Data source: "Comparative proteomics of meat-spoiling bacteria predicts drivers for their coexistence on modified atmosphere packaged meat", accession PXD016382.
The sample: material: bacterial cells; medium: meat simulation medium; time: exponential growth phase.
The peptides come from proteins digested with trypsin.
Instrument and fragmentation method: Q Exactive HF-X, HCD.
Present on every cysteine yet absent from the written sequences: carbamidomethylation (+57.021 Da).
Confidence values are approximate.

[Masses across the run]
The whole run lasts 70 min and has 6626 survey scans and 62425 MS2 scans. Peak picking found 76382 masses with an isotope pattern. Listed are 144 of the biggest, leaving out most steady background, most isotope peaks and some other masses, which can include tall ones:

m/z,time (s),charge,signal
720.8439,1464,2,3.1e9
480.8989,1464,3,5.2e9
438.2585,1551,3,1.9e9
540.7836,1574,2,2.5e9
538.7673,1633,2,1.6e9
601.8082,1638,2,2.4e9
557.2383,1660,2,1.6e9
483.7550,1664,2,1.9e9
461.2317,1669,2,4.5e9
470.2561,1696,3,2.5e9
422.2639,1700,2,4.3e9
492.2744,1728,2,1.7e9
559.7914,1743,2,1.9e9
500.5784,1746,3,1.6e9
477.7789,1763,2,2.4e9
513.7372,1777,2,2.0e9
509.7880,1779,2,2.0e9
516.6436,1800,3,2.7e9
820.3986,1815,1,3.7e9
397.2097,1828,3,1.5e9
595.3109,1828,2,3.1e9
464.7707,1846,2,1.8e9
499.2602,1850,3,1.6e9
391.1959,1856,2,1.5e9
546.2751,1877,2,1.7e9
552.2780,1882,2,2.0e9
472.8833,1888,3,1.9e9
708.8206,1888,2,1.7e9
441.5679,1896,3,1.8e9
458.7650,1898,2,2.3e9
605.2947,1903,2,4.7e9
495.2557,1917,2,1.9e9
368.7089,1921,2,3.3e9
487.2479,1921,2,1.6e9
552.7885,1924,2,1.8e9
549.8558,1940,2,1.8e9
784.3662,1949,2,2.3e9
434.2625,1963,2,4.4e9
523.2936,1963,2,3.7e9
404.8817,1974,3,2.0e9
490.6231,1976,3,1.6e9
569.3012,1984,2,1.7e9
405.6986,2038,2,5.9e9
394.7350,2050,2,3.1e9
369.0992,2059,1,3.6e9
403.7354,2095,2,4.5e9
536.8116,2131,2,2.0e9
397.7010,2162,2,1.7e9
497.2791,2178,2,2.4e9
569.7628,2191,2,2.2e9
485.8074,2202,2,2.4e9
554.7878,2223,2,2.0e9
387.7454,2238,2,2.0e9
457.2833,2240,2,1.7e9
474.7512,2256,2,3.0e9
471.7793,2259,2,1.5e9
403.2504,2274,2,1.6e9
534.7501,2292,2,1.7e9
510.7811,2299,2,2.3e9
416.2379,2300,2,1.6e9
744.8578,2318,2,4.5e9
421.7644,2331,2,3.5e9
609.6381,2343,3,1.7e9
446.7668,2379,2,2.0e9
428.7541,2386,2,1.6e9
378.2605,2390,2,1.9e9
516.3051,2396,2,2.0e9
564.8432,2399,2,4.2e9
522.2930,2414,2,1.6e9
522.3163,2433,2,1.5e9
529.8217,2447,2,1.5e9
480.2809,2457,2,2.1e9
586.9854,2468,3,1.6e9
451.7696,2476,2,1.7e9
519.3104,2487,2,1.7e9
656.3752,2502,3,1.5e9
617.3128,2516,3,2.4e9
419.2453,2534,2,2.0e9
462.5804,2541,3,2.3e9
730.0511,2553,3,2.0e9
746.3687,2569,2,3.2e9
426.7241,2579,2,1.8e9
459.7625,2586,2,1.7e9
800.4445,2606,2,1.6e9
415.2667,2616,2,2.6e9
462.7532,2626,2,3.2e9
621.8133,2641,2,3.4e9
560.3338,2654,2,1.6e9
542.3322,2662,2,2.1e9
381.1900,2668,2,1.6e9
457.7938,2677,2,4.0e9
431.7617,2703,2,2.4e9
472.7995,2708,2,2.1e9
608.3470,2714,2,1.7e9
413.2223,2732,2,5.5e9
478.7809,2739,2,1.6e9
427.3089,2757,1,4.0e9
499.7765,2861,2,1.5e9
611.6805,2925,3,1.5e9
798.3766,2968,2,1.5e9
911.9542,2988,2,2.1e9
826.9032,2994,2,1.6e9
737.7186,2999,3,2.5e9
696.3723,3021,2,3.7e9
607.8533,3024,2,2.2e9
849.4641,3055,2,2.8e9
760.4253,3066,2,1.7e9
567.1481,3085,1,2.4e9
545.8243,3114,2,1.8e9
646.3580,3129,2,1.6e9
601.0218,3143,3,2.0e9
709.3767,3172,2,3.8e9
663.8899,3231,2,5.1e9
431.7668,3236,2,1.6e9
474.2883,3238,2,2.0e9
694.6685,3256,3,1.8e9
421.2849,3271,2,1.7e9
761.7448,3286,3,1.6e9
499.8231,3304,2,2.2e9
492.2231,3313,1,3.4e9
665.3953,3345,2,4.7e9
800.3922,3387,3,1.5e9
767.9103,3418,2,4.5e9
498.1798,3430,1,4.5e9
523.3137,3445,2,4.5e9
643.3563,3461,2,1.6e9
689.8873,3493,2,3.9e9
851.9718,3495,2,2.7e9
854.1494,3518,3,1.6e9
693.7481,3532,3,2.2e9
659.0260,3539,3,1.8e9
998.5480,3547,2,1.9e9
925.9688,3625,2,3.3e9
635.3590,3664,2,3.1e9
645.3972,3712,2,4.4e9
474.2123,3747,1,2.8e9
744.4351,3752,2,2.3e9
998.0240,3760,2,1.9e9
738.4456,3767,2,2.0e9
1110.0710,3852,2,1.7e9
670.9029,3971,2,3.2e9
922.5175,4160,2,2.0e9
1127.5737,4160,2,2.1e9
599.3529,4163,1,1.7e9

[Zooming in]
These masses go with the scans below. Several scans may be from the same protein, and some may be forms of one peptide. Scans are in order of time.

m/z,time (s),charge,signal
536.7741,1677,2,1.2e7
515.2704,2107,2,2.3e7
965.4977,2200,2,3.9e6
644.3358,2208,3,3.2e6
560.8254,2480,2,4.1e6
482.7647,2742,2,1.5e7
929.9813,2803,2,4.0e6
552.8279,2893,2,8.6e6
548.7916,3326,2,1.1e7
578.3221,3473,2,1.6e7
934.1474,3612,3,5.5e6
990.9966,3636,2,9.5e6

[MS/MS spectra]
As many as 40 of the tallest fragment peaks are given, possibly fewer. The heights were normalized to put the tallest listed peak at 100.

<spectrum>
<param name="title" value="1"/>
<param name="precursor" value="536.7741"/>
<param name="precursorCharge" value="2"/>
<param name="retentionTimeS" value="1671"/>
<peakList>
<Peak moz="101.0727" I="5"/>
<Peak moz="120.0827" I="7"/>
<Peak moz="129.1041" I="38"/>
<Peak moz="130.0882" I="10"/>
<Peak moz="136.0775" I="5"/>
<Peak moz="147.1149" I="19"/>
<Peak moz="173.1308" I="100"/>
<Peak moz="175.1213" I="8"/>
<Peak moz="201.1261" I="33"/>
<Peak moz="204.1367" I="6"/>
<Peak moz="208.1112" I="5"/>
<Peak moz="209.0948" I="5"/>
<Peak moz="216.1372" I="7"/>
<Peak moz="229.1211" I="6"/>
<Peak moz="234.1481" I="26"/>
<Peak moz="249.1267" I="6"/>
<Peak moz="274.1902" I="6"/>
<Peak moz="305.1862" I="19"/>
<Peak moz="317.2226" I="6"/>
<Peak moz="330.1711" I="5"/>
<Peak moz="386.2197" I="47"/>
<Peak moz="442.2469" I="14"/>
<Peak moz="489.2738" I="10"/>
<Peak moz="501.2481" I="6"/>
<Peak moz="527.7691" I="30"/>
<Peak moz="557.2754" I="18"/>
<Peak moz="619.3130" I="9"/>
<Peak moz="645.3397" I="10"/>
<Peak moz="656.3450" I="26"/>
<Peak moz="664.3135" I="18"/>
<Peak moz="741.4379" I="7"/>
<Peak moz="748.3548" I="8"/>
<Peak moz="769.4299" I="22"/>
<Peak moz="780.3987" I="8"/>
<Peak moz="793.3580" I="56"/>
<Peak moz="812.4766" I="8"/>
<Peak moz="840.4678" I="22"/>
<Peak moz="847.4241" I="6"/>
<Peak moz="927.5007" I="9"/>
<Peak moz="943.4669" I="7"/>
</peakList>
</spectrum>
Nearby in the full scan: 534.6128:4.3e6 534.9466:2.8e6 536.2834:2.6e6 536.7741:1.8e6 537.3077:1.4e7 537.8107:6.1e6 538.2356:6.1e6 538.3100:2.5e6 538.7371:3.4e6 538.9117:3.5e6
Possible sequences:
1. QPVETDEVR	highly likely, 90%
Source protein: Phosphomannomutase/phosphoglucomutase (RAK27_15555, A0AAW9K5Q0)
Peak assignments: precursor-18^2 (527.7691), y5 (619.3130), y1 (175.1213), y6 (748.3548), y2 (274.1902), y7 (847.4241), a1 (101.0727), b2-18 (208.1112), b2-17 (209.0948)
Likely interfering peptide: KYYQGDLGK (2+), giving y1 (147.1149), y2 (204.1367), y3 (317.2226), y5 (489.2738), y7 (780.3987), y8 (943.4669)

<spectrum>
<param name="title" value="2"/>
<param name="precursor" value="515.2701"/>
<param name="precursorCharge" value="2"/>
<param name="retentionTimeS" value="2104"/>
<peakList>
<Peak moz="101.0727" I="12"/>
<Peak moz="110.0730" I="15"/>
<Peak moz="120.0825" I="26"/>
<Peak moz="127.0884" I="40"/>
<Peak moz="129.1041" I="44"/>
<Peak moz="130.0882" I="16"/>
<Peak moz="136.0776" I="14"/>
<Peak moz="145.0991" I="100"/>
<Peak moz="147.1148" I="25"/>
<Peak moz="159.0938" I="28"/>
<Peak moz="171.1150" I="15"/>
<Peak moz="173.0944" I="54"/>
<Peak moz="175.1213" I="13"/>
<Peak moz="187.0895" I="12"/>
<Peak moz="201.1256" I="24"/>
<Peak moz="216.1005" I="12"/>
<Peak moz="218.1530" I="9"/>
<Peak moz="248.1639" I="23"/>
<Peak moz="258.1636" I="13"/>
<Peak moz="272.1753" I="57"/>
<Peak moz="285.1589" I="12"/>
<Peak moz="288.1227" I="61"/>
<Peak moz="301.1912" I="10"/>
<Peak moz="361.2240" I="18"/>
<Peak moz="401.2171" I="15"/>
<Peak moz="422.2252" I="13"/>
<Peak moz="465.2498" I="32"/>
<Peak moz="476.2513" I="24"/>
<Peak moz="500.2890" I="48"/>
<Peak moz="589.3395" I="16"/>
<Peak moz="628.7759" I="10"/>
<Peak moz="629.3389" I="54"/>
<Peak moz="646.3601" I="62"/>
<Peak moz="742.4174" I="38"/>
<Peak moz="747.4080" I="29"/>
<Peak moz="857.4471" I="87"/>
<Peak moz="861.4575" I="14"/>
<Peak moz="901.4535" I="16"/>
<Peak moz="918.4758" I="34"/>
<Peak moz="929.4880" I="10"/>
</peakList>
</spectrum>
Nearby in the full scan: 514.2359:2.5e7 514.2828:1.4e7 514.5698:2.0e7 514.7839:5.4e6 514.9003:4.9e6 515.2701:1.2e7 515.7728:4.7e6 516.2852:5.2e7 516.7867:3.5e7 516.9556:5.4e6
Possible sequences:
1. TADLEVEPR	almost certain, 99%
Source protein: Phosphomannomutase/phosphoglucomutase (RAK27_15555, A0AAW9K5Q0)
Peak assignments: a2 (145.0991), y7 (857.4471), b3 (288.1227), y2 (272.1753), b2 (173.0944), y5 (629.3389), y4 (500.2890), y6 (742.4174), y3 (401.2171), y1 (175.1213)

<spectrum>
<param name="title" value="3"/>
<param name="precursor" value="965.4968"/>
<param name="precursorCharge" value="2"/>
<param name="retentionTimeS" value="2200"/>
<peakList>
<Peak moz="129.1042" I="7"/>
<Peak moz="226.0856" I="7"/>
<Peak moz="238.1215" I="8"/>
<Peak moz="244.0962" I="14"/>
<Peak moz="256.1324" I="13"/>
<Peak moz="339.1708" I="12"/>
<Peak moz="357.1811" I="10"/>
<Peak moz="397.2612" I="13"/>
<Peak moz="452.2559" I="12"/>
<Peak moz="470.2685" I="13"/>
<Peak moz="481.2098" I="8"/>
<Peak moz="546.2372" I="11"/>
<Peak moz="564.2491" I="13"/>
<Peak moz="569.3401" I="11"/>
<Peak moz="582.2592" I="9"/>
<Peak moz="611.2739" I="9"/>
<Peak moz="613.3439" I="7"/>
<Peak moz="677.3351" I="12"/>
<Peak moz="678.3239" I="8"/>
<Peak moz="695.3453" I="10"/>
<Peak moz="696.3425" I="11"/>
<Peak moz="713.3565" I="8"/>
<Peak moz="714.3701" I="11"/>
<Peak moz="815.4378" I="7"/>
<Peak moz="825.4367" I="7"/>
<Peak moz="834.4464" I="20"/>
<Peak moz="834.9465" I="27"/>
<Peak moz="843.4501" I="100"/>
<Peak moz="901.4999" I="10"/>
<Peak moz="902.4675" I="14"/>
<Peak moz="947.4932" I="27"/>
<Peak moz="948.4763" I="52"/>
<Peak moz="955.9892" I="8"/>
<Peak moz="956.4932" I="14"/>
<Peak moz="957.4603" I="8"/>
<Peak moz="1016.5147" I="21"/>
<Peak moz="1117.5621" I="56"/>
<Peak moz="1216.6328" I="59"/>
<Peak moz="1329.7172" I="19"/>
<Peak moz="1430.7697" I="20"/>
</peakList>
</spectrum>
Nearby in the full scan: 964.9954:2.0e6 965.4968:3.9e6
Possible sequences:
1. ENPGTTIVTNSTTSEHLK via the M+1 peak	almost certain, 99%
Source protein: Phosphomannomutase/phosphoglucomutase (RAK27_15555, A0AAW9K5Q0)
Peak assignments: y16^2 (843.4501), y11 (1216.6328), y10 (1117.5621), y16-18^2 iso1 (834.9465), y9 (1016.5147), y13 (1430.7697), y16-18^2 (834.4464), y12 (1329.7172), y8 (902.4675), precursor-18^2 iso1 (956.4932), b2 (244.0962), int(PGTTI) (470.2685), y3 (397.2612), int(PGT) (256.1324), b7-18 iso1 (696.3425), int(PGTTIV) (569.3401), b7-18 (695.3453), int(PGTT) (357.1811), b6-18 (582.2592), b7 (713.3565), precursor-18^2 (955.9892), b5-18 (481.2098), int(PGT-18) (238.1215), y5 (613.3439), b2-18 (226.0856), y1-18 (129.1042), y7 (815.4378)

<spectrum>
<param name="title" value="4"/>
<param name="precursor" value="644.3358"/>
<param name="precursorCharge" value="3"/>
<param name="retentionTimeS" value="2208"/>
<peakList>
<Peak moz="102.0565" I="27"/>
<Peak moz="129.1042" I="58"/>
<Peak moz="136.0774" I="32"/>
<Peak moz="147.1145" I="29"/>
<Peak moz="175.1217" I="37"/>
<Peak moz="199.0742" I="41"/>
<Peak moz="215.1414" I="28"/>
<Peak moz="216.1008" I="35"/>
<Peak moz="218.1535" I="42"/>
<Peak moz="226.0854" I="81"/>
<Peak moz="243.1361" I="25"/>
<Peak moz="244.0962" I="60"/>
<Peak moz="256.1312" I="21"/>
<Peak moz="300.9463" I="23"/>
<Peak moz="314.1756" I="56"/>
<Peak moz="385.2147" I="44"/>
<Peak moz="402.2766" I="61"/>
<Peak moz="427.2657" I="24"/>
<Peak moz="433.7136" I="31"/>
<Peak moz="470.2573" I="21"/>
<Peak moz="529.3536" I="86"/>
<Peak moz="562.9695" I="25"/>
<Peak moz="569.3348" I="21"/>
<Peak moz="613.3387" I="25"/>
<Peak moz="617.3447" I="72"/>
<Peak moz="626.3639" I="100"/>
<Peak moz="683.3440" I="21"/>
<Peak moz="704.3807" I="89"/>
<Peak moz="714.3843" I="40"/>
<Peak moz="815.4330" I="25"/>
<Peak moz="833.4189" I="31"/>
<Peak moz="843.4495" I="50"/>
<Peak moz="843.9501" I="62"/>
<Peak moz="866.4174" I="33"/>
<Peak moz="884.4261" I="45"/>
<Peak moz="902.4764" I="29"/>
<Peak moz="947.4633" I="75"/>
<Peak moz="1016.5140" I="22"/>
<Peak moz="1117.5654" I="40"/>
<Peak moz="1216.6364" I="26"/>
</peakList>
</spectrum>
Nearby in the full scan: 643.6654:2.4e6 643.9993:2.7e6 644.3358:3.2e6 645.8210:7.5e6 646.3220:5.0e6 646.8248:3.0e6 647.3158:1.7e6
Possible sequences:
1. ENPGTTIVTNSTTSEHLK via the M+2 peak	highly likely, 90%
Source protein: Phosphomannomutase/phosphoglucomutase (RAK27_15555, A0AAW9K5Q0)
Peak assignments: b2-18 (226.0854), y16^2 iso1 (843.9501), b2 (244.0962), y1-18 (129.1042), y16^2 (843.4495), y10 (1117.5654), y6 (714.3843), a2 (216.1008), y8 (902.4764), y1 (147.1145), a1 (102.0565), y11 (1216.6364), y7 (815.4330), y5 (613.3387), y9 (1016.5140), int(PGT) (256.1312), int(PGTTIV) (569.3348)

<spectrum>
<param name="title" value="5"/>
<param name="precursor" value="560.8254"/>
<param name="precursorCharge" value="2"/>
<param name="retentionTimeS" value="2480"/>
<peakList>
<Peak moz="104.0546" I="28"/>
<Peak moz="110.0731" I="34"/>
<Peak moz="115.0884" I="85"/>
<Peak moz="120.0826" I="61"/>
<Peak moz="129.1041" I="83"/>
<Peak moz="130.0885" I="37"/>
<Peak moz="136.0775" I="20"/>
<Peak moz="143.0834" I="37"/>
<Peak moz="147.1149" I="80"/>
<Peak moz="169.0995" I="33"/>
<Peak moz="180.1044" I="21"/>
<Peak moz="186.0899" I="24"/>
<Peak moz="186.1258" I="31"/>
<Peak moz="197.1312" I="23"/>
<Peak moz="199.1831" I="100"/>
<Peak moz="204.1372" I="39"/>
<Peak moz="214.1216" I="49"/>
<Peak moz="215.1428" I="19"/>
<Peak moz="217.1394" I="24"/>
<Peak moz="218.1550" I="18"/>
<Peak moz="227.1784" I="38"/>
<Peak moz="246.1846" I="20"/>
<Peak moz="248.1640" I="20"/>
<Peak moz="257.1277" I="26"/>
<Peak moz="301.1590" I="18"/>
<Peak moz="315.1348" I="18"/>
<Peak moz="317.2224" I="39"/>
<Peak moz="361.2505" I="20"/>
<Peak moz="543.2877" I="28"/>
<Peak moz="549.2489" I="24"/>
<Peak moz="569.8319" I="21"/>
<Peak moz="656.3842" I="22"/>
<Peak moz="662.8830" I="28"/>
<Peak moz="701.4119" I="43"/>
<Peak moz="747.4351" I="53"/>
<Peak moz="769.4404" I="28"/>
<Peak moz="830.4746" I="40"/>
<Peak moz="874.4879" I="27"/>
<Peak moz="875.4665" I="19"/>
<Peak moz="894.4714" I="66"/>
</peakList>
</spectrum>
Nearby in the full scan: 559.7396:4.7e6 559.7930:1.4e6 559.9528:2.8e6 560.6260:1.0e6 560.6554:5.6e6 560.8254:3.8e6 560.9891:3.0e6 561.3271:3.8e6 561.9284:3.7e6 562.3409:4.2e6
Possible sequences:
1. ILM[Oxidation]TDAVLTK	almost certain, 99%
Source protein: Phosphomannomutase/phosphoglucomutase (RAK27_15555, A0AAW9K5Q0)
Peak assignments: a2 (199.1831), y1-18 (129.1041), y1 (147.1149), y8 (894.4714), y7 (747.4351), y8-64 (830.4746), b2 (227.1784), y1-17 (130.0885), immonium M (104.0546), y2 (248.1640), y3 (361.2505)

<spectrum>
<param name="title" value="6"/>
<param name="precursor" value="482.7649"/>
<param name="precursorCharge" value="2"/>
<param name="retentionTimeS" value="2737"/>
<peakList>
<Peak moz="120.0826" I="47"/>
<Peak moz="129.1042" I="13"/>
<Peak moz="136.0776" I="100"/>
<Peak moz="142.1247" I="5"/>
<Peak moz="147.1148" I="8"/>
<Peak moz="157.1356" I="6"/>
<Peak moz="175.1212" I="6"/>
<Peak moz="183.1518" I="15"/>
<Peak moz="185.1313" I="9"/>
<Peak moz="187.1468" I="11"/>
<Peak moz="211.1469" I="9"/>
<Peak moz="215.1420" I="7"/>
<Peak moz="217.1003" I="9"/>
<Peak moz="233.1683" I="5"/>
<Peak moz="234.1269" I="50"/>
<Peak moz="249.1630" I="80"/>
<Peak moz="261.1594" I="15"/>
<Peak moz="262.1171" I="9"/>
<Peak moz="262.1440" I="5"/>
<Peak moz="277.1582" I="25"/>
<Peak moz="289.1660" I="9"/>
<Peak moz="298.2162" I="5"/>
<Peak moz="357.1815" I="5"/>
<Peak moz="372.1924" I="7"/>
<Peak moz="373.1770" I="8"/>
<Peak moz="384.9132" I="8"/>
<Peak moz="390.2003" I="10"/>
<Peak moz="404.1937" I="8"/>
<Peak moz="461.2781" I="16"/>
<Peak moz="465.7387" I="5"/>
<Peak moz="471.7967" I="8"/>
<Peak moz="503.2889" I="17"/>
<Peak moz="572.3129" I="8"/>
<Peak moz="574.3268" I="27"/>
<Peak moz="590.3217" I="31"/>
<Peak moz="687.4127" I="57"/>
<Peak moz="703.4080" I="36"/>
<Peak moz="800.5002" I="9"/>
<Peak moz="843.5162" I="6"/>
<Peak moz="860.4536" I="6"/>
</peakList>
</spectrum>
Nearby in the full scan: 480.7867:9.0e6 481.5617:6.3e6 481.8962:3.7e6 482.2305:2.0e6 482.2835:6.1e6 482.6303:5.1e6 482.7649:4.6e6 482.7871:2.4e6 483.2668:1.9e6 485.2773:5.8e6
Possible sequences:
1. NFIESLGGK	almost certain, 99%
Source protein: Phosphomannomutase/phosphoglucomutase (RAK27_15555, A0AAW9K5Q0)
Peak assignments: a2 (234.1269), immonium F (120.0826), y7 (703.4080), y6 (590.3217), y5 (461.2781), y3 (261.1594), y1-18 (129.1042), y6-18 (572.3129), y1 (147.1148)
Likely interfering peptide: YLLALQDK (2+), giving y2 (262.1440), b2 (277.1582), y3 (390.2003), y4 (503.2889), y5 (574.3268), y6 (687.4127), y7 (800.5002)

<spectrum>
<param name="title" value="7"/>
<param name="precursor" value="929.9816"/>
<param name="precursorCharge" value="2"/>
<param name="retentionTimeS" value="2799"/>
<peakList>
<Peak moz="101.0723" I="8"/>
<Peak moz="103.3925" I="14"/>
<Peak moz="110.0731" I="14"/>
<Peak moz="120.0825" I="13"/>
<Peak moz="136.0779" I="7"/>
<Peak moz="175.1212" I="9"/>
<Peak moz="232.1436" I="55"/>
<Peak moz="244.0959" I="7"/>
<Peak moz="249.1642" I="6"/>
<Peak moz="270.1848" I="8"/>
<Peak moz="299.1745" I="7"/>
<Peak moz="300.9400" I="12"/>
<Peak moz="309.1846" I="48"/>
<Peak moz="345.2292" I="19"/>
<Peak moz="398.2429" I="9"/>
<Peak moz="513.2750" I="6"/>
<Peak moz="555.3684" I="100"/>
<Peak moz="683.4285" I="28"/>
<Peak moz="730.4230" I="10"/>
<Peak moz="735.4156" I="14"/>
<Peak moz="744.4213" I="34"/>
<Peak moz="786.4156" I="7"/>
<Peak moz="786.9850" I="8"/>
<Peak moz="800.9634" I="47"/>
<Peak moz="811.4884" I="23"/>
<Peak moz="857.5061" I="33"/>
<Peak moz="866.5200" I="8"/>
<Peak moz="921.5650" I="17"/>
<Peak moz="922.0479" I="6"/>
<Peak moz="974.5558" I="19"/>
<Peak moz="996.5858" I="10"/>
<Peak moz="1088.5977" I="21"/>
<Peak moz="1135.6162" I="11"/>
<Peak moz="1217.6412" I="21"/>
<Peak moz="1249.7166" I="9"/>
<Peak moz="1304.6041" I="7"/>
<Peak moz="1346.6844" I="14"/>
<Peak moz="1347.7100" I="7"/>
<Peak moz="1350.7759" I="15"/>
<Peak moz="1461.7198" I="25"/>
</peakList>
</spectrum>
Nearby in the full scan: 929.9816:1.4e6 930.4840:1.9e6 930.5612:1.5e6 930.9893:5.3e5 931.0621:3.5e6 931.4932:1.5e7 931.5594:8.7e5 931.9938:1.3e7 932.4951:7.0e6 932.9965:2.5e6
Possible sequences:
1. VGIQDEENYQQPLLGR	almost certain, 99%
Source protein: Phosphomannomutase/phosphoglucomutase (RAK27_15555, A0AAW9K5Q0)
Peak assignments: y5 (555.3684), y2 (232.1436), y6 (683.4285), y12 (1461.7198), y7 (811.4884), y9 (1088.5977), y10 (1217.6412), y8 (974.5558), y3 (345.2292), y11 (1346.6844), y1 (175.1212), b4 (398.2429), immonium Q (101.0723), b3 (270.1848), immonium Y (136.0779), int(GIQ) (299.1745), int(QD) (244.0959), b5 (513.2750)

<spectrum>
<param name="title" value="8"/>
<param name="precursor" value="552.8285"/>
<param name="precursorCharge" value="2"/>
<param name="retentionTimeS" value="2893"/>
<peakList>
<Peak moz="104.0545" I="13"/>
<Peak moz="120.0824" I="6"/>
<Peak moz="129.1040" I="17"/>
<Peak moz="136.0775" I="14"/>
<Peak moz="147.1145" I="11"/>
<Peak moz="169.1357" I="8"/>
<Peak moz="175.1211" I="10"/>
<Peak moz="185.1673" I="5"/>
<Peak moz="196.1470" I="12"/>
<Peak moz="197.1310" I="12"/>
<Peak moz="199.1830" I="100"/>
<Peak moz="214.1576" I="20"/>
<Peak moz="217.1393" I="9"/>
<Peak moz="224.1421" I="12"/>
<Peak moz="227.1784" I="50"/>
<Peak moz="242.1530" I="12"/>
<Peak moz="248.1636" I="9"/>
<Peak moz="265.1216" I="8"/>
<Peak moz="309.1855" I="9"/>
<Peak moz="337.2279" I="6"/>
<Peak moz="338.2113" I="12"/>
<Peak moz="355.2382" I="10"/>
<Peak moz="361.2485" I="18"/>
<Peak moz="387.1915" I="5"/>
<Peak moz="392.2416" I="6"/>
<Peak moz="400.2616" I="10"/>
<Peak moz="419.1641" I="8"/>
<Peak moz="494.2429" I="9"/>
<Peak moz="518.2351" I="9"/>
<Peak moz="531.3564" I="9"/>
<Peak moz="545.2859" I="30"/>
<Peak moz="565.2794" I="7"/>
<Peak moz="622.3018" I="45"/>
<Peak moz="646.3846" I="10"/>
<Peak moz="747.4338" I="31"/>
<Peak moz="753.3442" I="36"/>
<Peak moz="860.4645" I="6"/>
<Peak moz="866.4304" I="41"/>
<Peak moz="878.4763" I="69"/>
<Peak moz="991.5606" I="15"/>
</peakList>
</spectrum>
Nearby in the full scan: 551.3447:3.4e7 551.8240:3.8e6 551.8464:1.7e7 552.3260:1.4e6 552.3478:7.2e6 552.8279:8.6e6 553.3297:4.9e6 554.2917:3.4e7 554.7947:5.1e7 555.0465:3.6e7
Compared with scan 5, the neutral mass is about 15.99 Da lighter. Recurring here: scan 5's b2, y1, y2, y3 and y7. Shifted by that mass: that scan's y8 to 878.4763.
Possible sequences:
1. ILMTDAVLTK	almost certain, 99%
Source protein: Phosphomannomutase/phosphoglucomutase (RAK27_15555, A0AAW9K5Q0)
Peak assignments: a2 (199.1830), y8 (878.4763), b2 (227.1784), y7 (747.4338), y3 (361.2485), y1-18 (129.1040), y9 (991.5606), immonium M (104.0545), y1 (147.1145), y6 (646.3846), y5 (531.3564), y2 (248.1636), int(MTDA) (419.1641), y8-18 (860.4645), int(TDAV) (387.1915)

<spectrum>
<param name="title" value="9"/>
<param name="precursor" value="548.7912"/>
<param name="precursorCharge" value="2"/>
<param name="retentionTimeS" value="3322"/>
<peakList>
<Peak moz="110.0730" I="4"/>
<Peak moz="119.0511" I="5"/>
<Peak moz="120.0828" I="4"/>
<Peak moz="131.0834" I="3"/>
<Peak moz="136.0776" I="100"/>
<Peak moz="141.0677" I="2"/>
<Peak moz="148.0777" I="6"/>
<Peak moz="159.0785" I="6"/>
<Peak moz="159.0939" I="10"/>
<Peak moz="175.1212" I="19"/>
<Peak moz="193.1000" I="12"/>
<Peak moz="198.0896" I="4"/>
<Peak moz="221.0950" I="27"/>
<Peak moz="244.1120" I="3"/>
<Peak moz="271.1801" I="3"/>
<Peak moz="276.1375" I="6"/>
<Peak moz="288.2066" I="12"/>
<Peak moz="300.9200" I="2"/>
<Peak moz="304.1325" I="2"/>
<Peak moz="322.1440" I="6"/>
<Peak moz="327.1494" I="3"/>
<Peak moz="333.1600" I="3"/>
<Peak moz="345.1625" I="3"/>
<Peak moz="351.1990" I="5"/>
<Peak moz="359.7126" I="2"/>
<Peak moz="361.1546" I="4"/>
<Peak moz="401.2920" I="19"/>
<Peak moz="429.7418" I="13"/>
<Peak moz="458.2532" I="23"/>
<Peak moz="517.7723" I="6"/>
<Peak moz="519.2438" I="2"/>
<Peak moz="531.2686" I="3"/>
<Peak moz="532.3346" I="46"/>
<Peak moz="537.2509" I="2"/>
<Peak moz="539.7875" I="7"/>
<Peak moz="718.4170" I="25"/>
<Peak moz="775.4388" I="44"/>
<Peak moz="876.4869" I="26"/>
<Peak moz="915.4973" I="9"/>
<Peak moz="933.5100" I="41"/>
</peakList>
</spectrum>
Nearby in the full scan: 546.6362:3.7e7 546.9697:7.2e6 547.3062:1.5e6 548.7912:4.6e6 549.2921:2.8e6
Possible sequences:
1. YGTGWMLLR	almost certain, 99%
Source protein: Phosphomannomutase/phosphoglucomutase (RAK27_15555, A0AAW9K5Q0)
Peak assignments: immonium Y (136.0776), y4 (532.3346), y6 (775.4388), y8 (933.5100), b2 (221.0950), y7 (876.4869), y5 (718.4170), y8-18^2 (458.2532), y3 (401.2920), y1 (175.1212), y7-18^2 (429.7418), a2 (193.1000), y2 (288.2066), immonium W (159.0939), y8-18 (915.4973), precursor-18^2 (539.7875), int(GT) (159.0785), b3 (322.1440), y5-17^2 (351.1990), b4-18 (361.1546), int(GW) (244.1120), int(TGW) (345.1625), y2-17 (271.1801), int(GT-28) (131.0834), int(TGW-18) (327.1494), y5^2 (359.7126), b3-18 (304.1325), int(GT-18) (141.0677)

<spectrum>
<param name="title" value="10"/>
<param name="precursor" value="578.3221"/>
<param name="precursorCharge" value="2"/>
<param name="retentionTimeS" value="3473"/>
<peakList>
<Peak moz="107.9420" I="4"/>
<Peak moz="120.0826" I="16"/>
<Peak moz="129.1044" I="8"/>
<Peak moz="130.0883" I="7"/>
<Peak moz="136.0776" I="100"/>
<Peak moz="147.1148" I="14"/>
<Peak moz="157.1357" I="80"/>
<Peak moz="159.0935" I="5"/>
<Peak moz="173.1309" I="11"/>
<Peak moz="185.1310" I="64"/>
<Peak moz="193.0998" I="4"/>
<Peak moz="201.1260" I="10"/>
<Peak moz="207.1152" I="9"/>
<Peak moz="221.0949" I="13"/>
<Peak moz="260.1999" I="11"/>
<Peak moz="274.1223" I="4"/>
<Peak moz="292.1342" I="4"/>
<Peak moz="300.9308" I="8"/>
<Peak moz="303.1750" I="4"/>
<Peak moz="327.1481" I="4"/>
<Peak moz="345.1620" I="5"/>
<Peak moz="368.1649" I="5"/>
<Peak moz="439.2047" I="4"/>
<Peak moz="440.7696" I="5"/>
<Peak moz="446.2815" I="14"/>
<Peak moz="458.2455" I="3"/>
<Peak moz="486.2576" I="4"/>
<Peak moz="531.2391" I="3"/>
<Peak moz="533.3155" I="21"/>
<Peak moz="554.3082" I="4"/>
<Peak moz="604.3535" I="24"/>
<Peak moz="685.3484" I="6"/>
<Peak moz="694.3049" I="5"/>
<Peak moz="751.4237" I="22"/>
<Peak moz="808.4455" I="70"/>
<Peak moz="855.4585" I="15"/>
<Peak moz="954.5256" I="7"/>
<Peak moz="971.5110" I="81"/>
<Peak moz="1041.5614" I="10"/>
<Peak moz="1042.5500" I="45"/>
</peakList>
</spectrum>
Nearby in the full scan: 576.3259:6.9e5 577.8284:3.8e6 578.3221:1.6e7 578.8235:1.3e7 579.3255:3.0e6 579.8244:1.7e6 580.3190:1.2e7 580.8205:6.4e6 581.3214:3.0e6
Possible sequences:
1. IAYGFASWLK	almost certain, 99%
Source protein: Phosphomannomutase/phosphoglucomutase (RAK27_15555, A0AAW9K5Q0)
Peak assignments: immonium Y (136.0776), y8 (971.5110), a2 (157.1357), y7 (808.4455), b2 (185.1310), y9 (1042.5500), y5 (604.3535), y6 (751.4237), y4 (533.3155), immonium F (120.0826), y3 (446.2815), y1 (147.1148), int(YG) (221.0949), y2 (260.1999), y1-18 (129.1044), y1-17 (130.0883), int(YGF) (368.1649), int(ASW) (345.1620), immonium W (159.0935), int(AYG) (292.1342), int(AYGF) (439.2047), int(SW) (274.1223), y8^2 (486.2576), int(YG-28) (193.0998), int(ASW-18) (327.1481), int(ASWL) (458.2455)
Likely interfering peptide: ISVGIMYMIK (2+), giving b2 (201.1260), y4 (554.3082), y5 (685.3484), y7 (855.4585), y8 (954.5256), y9 (1041.5614)

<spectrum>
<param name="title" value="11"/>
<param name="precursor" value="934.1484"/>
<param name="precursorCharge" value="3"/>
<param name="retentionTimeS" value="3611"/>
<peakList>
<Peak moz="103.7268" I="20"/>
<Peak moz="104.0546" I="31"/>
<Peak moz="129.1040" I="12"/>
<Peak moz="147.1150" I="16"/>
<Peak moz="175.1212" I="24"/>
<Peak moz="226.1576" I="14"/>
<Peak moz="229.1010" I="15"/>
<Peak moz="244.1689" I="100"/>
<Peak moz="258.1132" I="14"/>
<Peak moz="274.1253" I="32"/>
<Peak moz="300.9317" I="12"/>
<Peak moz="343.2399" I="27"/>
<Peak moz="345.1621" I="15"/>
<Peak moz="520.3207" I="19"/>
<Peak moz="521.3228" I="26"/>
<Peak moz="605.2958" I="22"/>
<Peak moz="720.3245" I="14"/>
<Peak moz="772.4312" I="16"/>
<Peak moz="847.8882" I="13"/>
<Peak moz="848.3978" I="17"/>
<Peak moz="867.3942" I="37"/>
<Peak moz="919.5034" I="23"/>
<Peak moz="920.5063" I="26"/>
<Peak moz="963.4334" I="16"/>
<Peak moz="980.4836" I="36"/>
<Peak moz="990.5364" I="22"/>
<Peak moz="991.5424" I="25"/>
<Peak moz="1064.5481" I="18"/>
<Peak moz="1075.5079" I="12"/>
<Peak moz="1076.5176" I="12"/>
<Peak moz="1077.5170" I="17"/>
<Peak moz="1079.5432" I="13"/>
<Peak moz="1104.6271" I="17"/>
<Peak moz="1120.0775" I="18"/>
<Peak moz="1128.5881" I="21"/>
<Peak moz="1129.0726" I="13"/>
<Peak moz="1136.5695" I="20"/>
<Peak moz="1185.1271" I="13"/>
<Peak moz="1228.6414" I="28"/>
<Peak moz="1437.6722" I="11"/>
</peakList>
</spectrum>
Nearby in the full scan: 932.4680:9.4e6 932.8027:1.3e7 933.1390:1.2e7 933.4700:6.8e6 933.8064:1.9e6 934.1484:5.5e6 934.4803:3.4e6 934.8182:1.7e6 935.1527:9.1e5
Possible sequences:
1. AAMASIQSAVLAHNADLGVIFDTDVDR	highly likely, 90%
Source protein: Phosphomannomutase/phosphoglucomutase (RAK27_15555, A0AAW9K5Q0)
Peak assignments: y7 (867.3942), y8 (980.4836), b3 (274.1253), immonium M (104.0546), y23^2 (1228.6414), y1 (175.1212), y5 (605.2958), y21^2 (1128.5881), y10 (1136.5695), y20^2 (1064.5481), y21-17^2 (1120.0775), b4 (345.1621), y6 (720.3245), y22^2 (1185.1271), y9 (1079.5432)

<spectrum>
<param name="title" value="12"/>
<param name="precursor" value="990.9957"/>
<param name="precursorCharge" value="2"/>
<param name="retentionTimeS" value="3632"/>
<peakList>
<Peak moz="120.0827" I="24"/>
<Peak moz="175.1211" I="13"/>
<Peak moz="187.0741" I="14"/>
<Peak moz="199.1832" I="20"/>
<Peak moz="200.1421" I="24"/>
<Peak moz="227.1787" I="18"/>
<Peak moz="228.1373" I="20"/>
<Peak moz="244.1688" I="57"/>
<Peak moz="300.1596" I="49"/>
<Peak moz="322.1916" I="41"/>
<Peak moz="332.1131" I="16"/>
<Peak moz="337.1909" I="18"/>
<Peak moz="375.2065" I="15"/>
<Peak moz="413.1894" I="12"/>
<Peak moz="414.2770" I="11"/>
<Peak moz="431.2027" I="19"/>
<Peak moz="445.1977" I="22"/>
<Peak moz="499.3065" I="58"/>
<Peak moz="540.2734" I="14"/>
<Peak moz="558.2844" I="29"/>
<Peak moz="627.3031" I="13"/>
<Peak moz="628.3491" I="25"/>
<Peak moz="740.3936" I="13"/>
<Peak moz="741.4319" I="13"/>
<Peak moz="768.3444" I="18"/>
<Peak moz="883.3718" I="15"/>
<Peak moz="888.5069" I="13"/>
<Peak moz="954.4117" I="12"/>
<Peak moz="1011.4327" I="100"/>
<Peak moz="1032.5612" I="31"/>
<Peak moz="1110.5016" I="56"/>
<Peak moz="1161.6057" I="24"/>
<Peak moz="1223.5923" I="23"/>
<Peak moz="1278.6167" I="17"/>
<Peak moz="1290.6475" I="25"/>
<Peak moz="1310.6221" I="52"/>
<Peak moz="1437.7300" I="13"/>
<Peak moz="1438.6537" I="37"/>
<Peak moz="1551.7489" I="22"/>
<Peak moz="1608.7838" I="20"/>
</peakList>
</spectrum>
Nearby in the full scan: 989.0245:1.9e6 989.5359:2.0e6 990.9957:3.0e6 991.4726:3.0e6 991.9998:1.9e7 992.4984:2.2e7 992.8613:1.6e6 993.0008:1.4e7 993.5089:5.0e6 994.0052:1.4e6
Possible sequences:
1. ILSEDISLVGADAMEDFR	almost certain, 99%
Source protein: Phosphomannomutase/phosphoglucomutase (RAK27_15555, A0AAW9K5Q0)
Peak assignments: y9 (1011.4327), y10 (1110.5016), y12 (1310.6221), y2 (322.1916), b5 (558.2844), immonium F (120.0827), y11 (1223.5923), int(LSED) (445.1977), a2 (199.1832), int(VGA) (228.1373), y6 (768.3444), b2 (227.1787), int(SED) (332.1131), y7 (883.3718), b5-18 (540.2734), int(AD) (187.0741), y1 (175.1211), b7-18 (740.3936), y8 (954.4117)

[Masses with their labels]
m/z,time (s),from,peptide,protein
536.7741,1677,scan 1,QPVETDEVR,Phosphomannomutase/phosphoglucomutase (A0AAW9K5Q0)
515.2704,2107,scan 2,TADLEVEPR,Phosphomannomutase/phosphoglucomutase (A0AAW9K5Q0)
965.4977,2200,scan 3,ENPGTTIVTNSTTSEHLK via the M+1 peak,Phosphomannomutase/phosphoglucomutase (A0AAW9K5Q0)
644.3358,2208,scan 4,ENPGTTIVTNSTTSEHLK via the M+2 peak,Phosphomannomutase/phosphoglucomutase (A0AAW9K5Q0)
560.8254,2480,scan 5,ILM[Oxidation]TDAVLTK,Phosphomannomutase/phosphoglucomutase (A0AAW9K5Q0)
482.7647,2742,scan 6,NFIESLGGK,Phosphomannomutase/phosphoglucomutase (A0AAW9K5Q0)
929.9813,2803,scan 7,VGIQDEENYQQPLLGR,Phosphomannomutase/phosphoglucomutase (A0AAW9K5Q0)
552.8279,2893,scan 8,ILMTDAVLTK,Phosphomannomutase/phosphoglucomutase (A0AAW9K5Q0)
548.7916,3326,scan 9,YGTGWMLLR,Phosphomannomutase/phosphoglucomutase (A0AAW9K5Q0)
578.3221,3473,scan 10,IAYGFASWLK,Phosphomannomutase/phosphoglucomutase (A0AAW9K5Q0)
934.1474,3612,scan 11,AAMASIQSAVLAHNADLGVIFDTDVDR,Phosphomannomutase/phosphoglucomutase (A0AAW9K5Q0)
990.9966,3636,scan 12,ILSEDISLVGADAMEDFR,Phosphomannomutase/phosphoglucomutase (A0AAW9K5Q0)

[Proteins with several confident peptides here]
- Scans 1, 2, 3, 4, 5, 6, 7, 8, 9, 10, 11 and 12: 10 peptides of Phosphomannomutase/phosphoglucomutase (RAK27_15555, A0AAW9K5Q0). These scans cover residues 40-49, 187-202, 251-277, 304-330, 383-392, 406-414, 417-434, 440-448 and 461-469 of its 511 residues.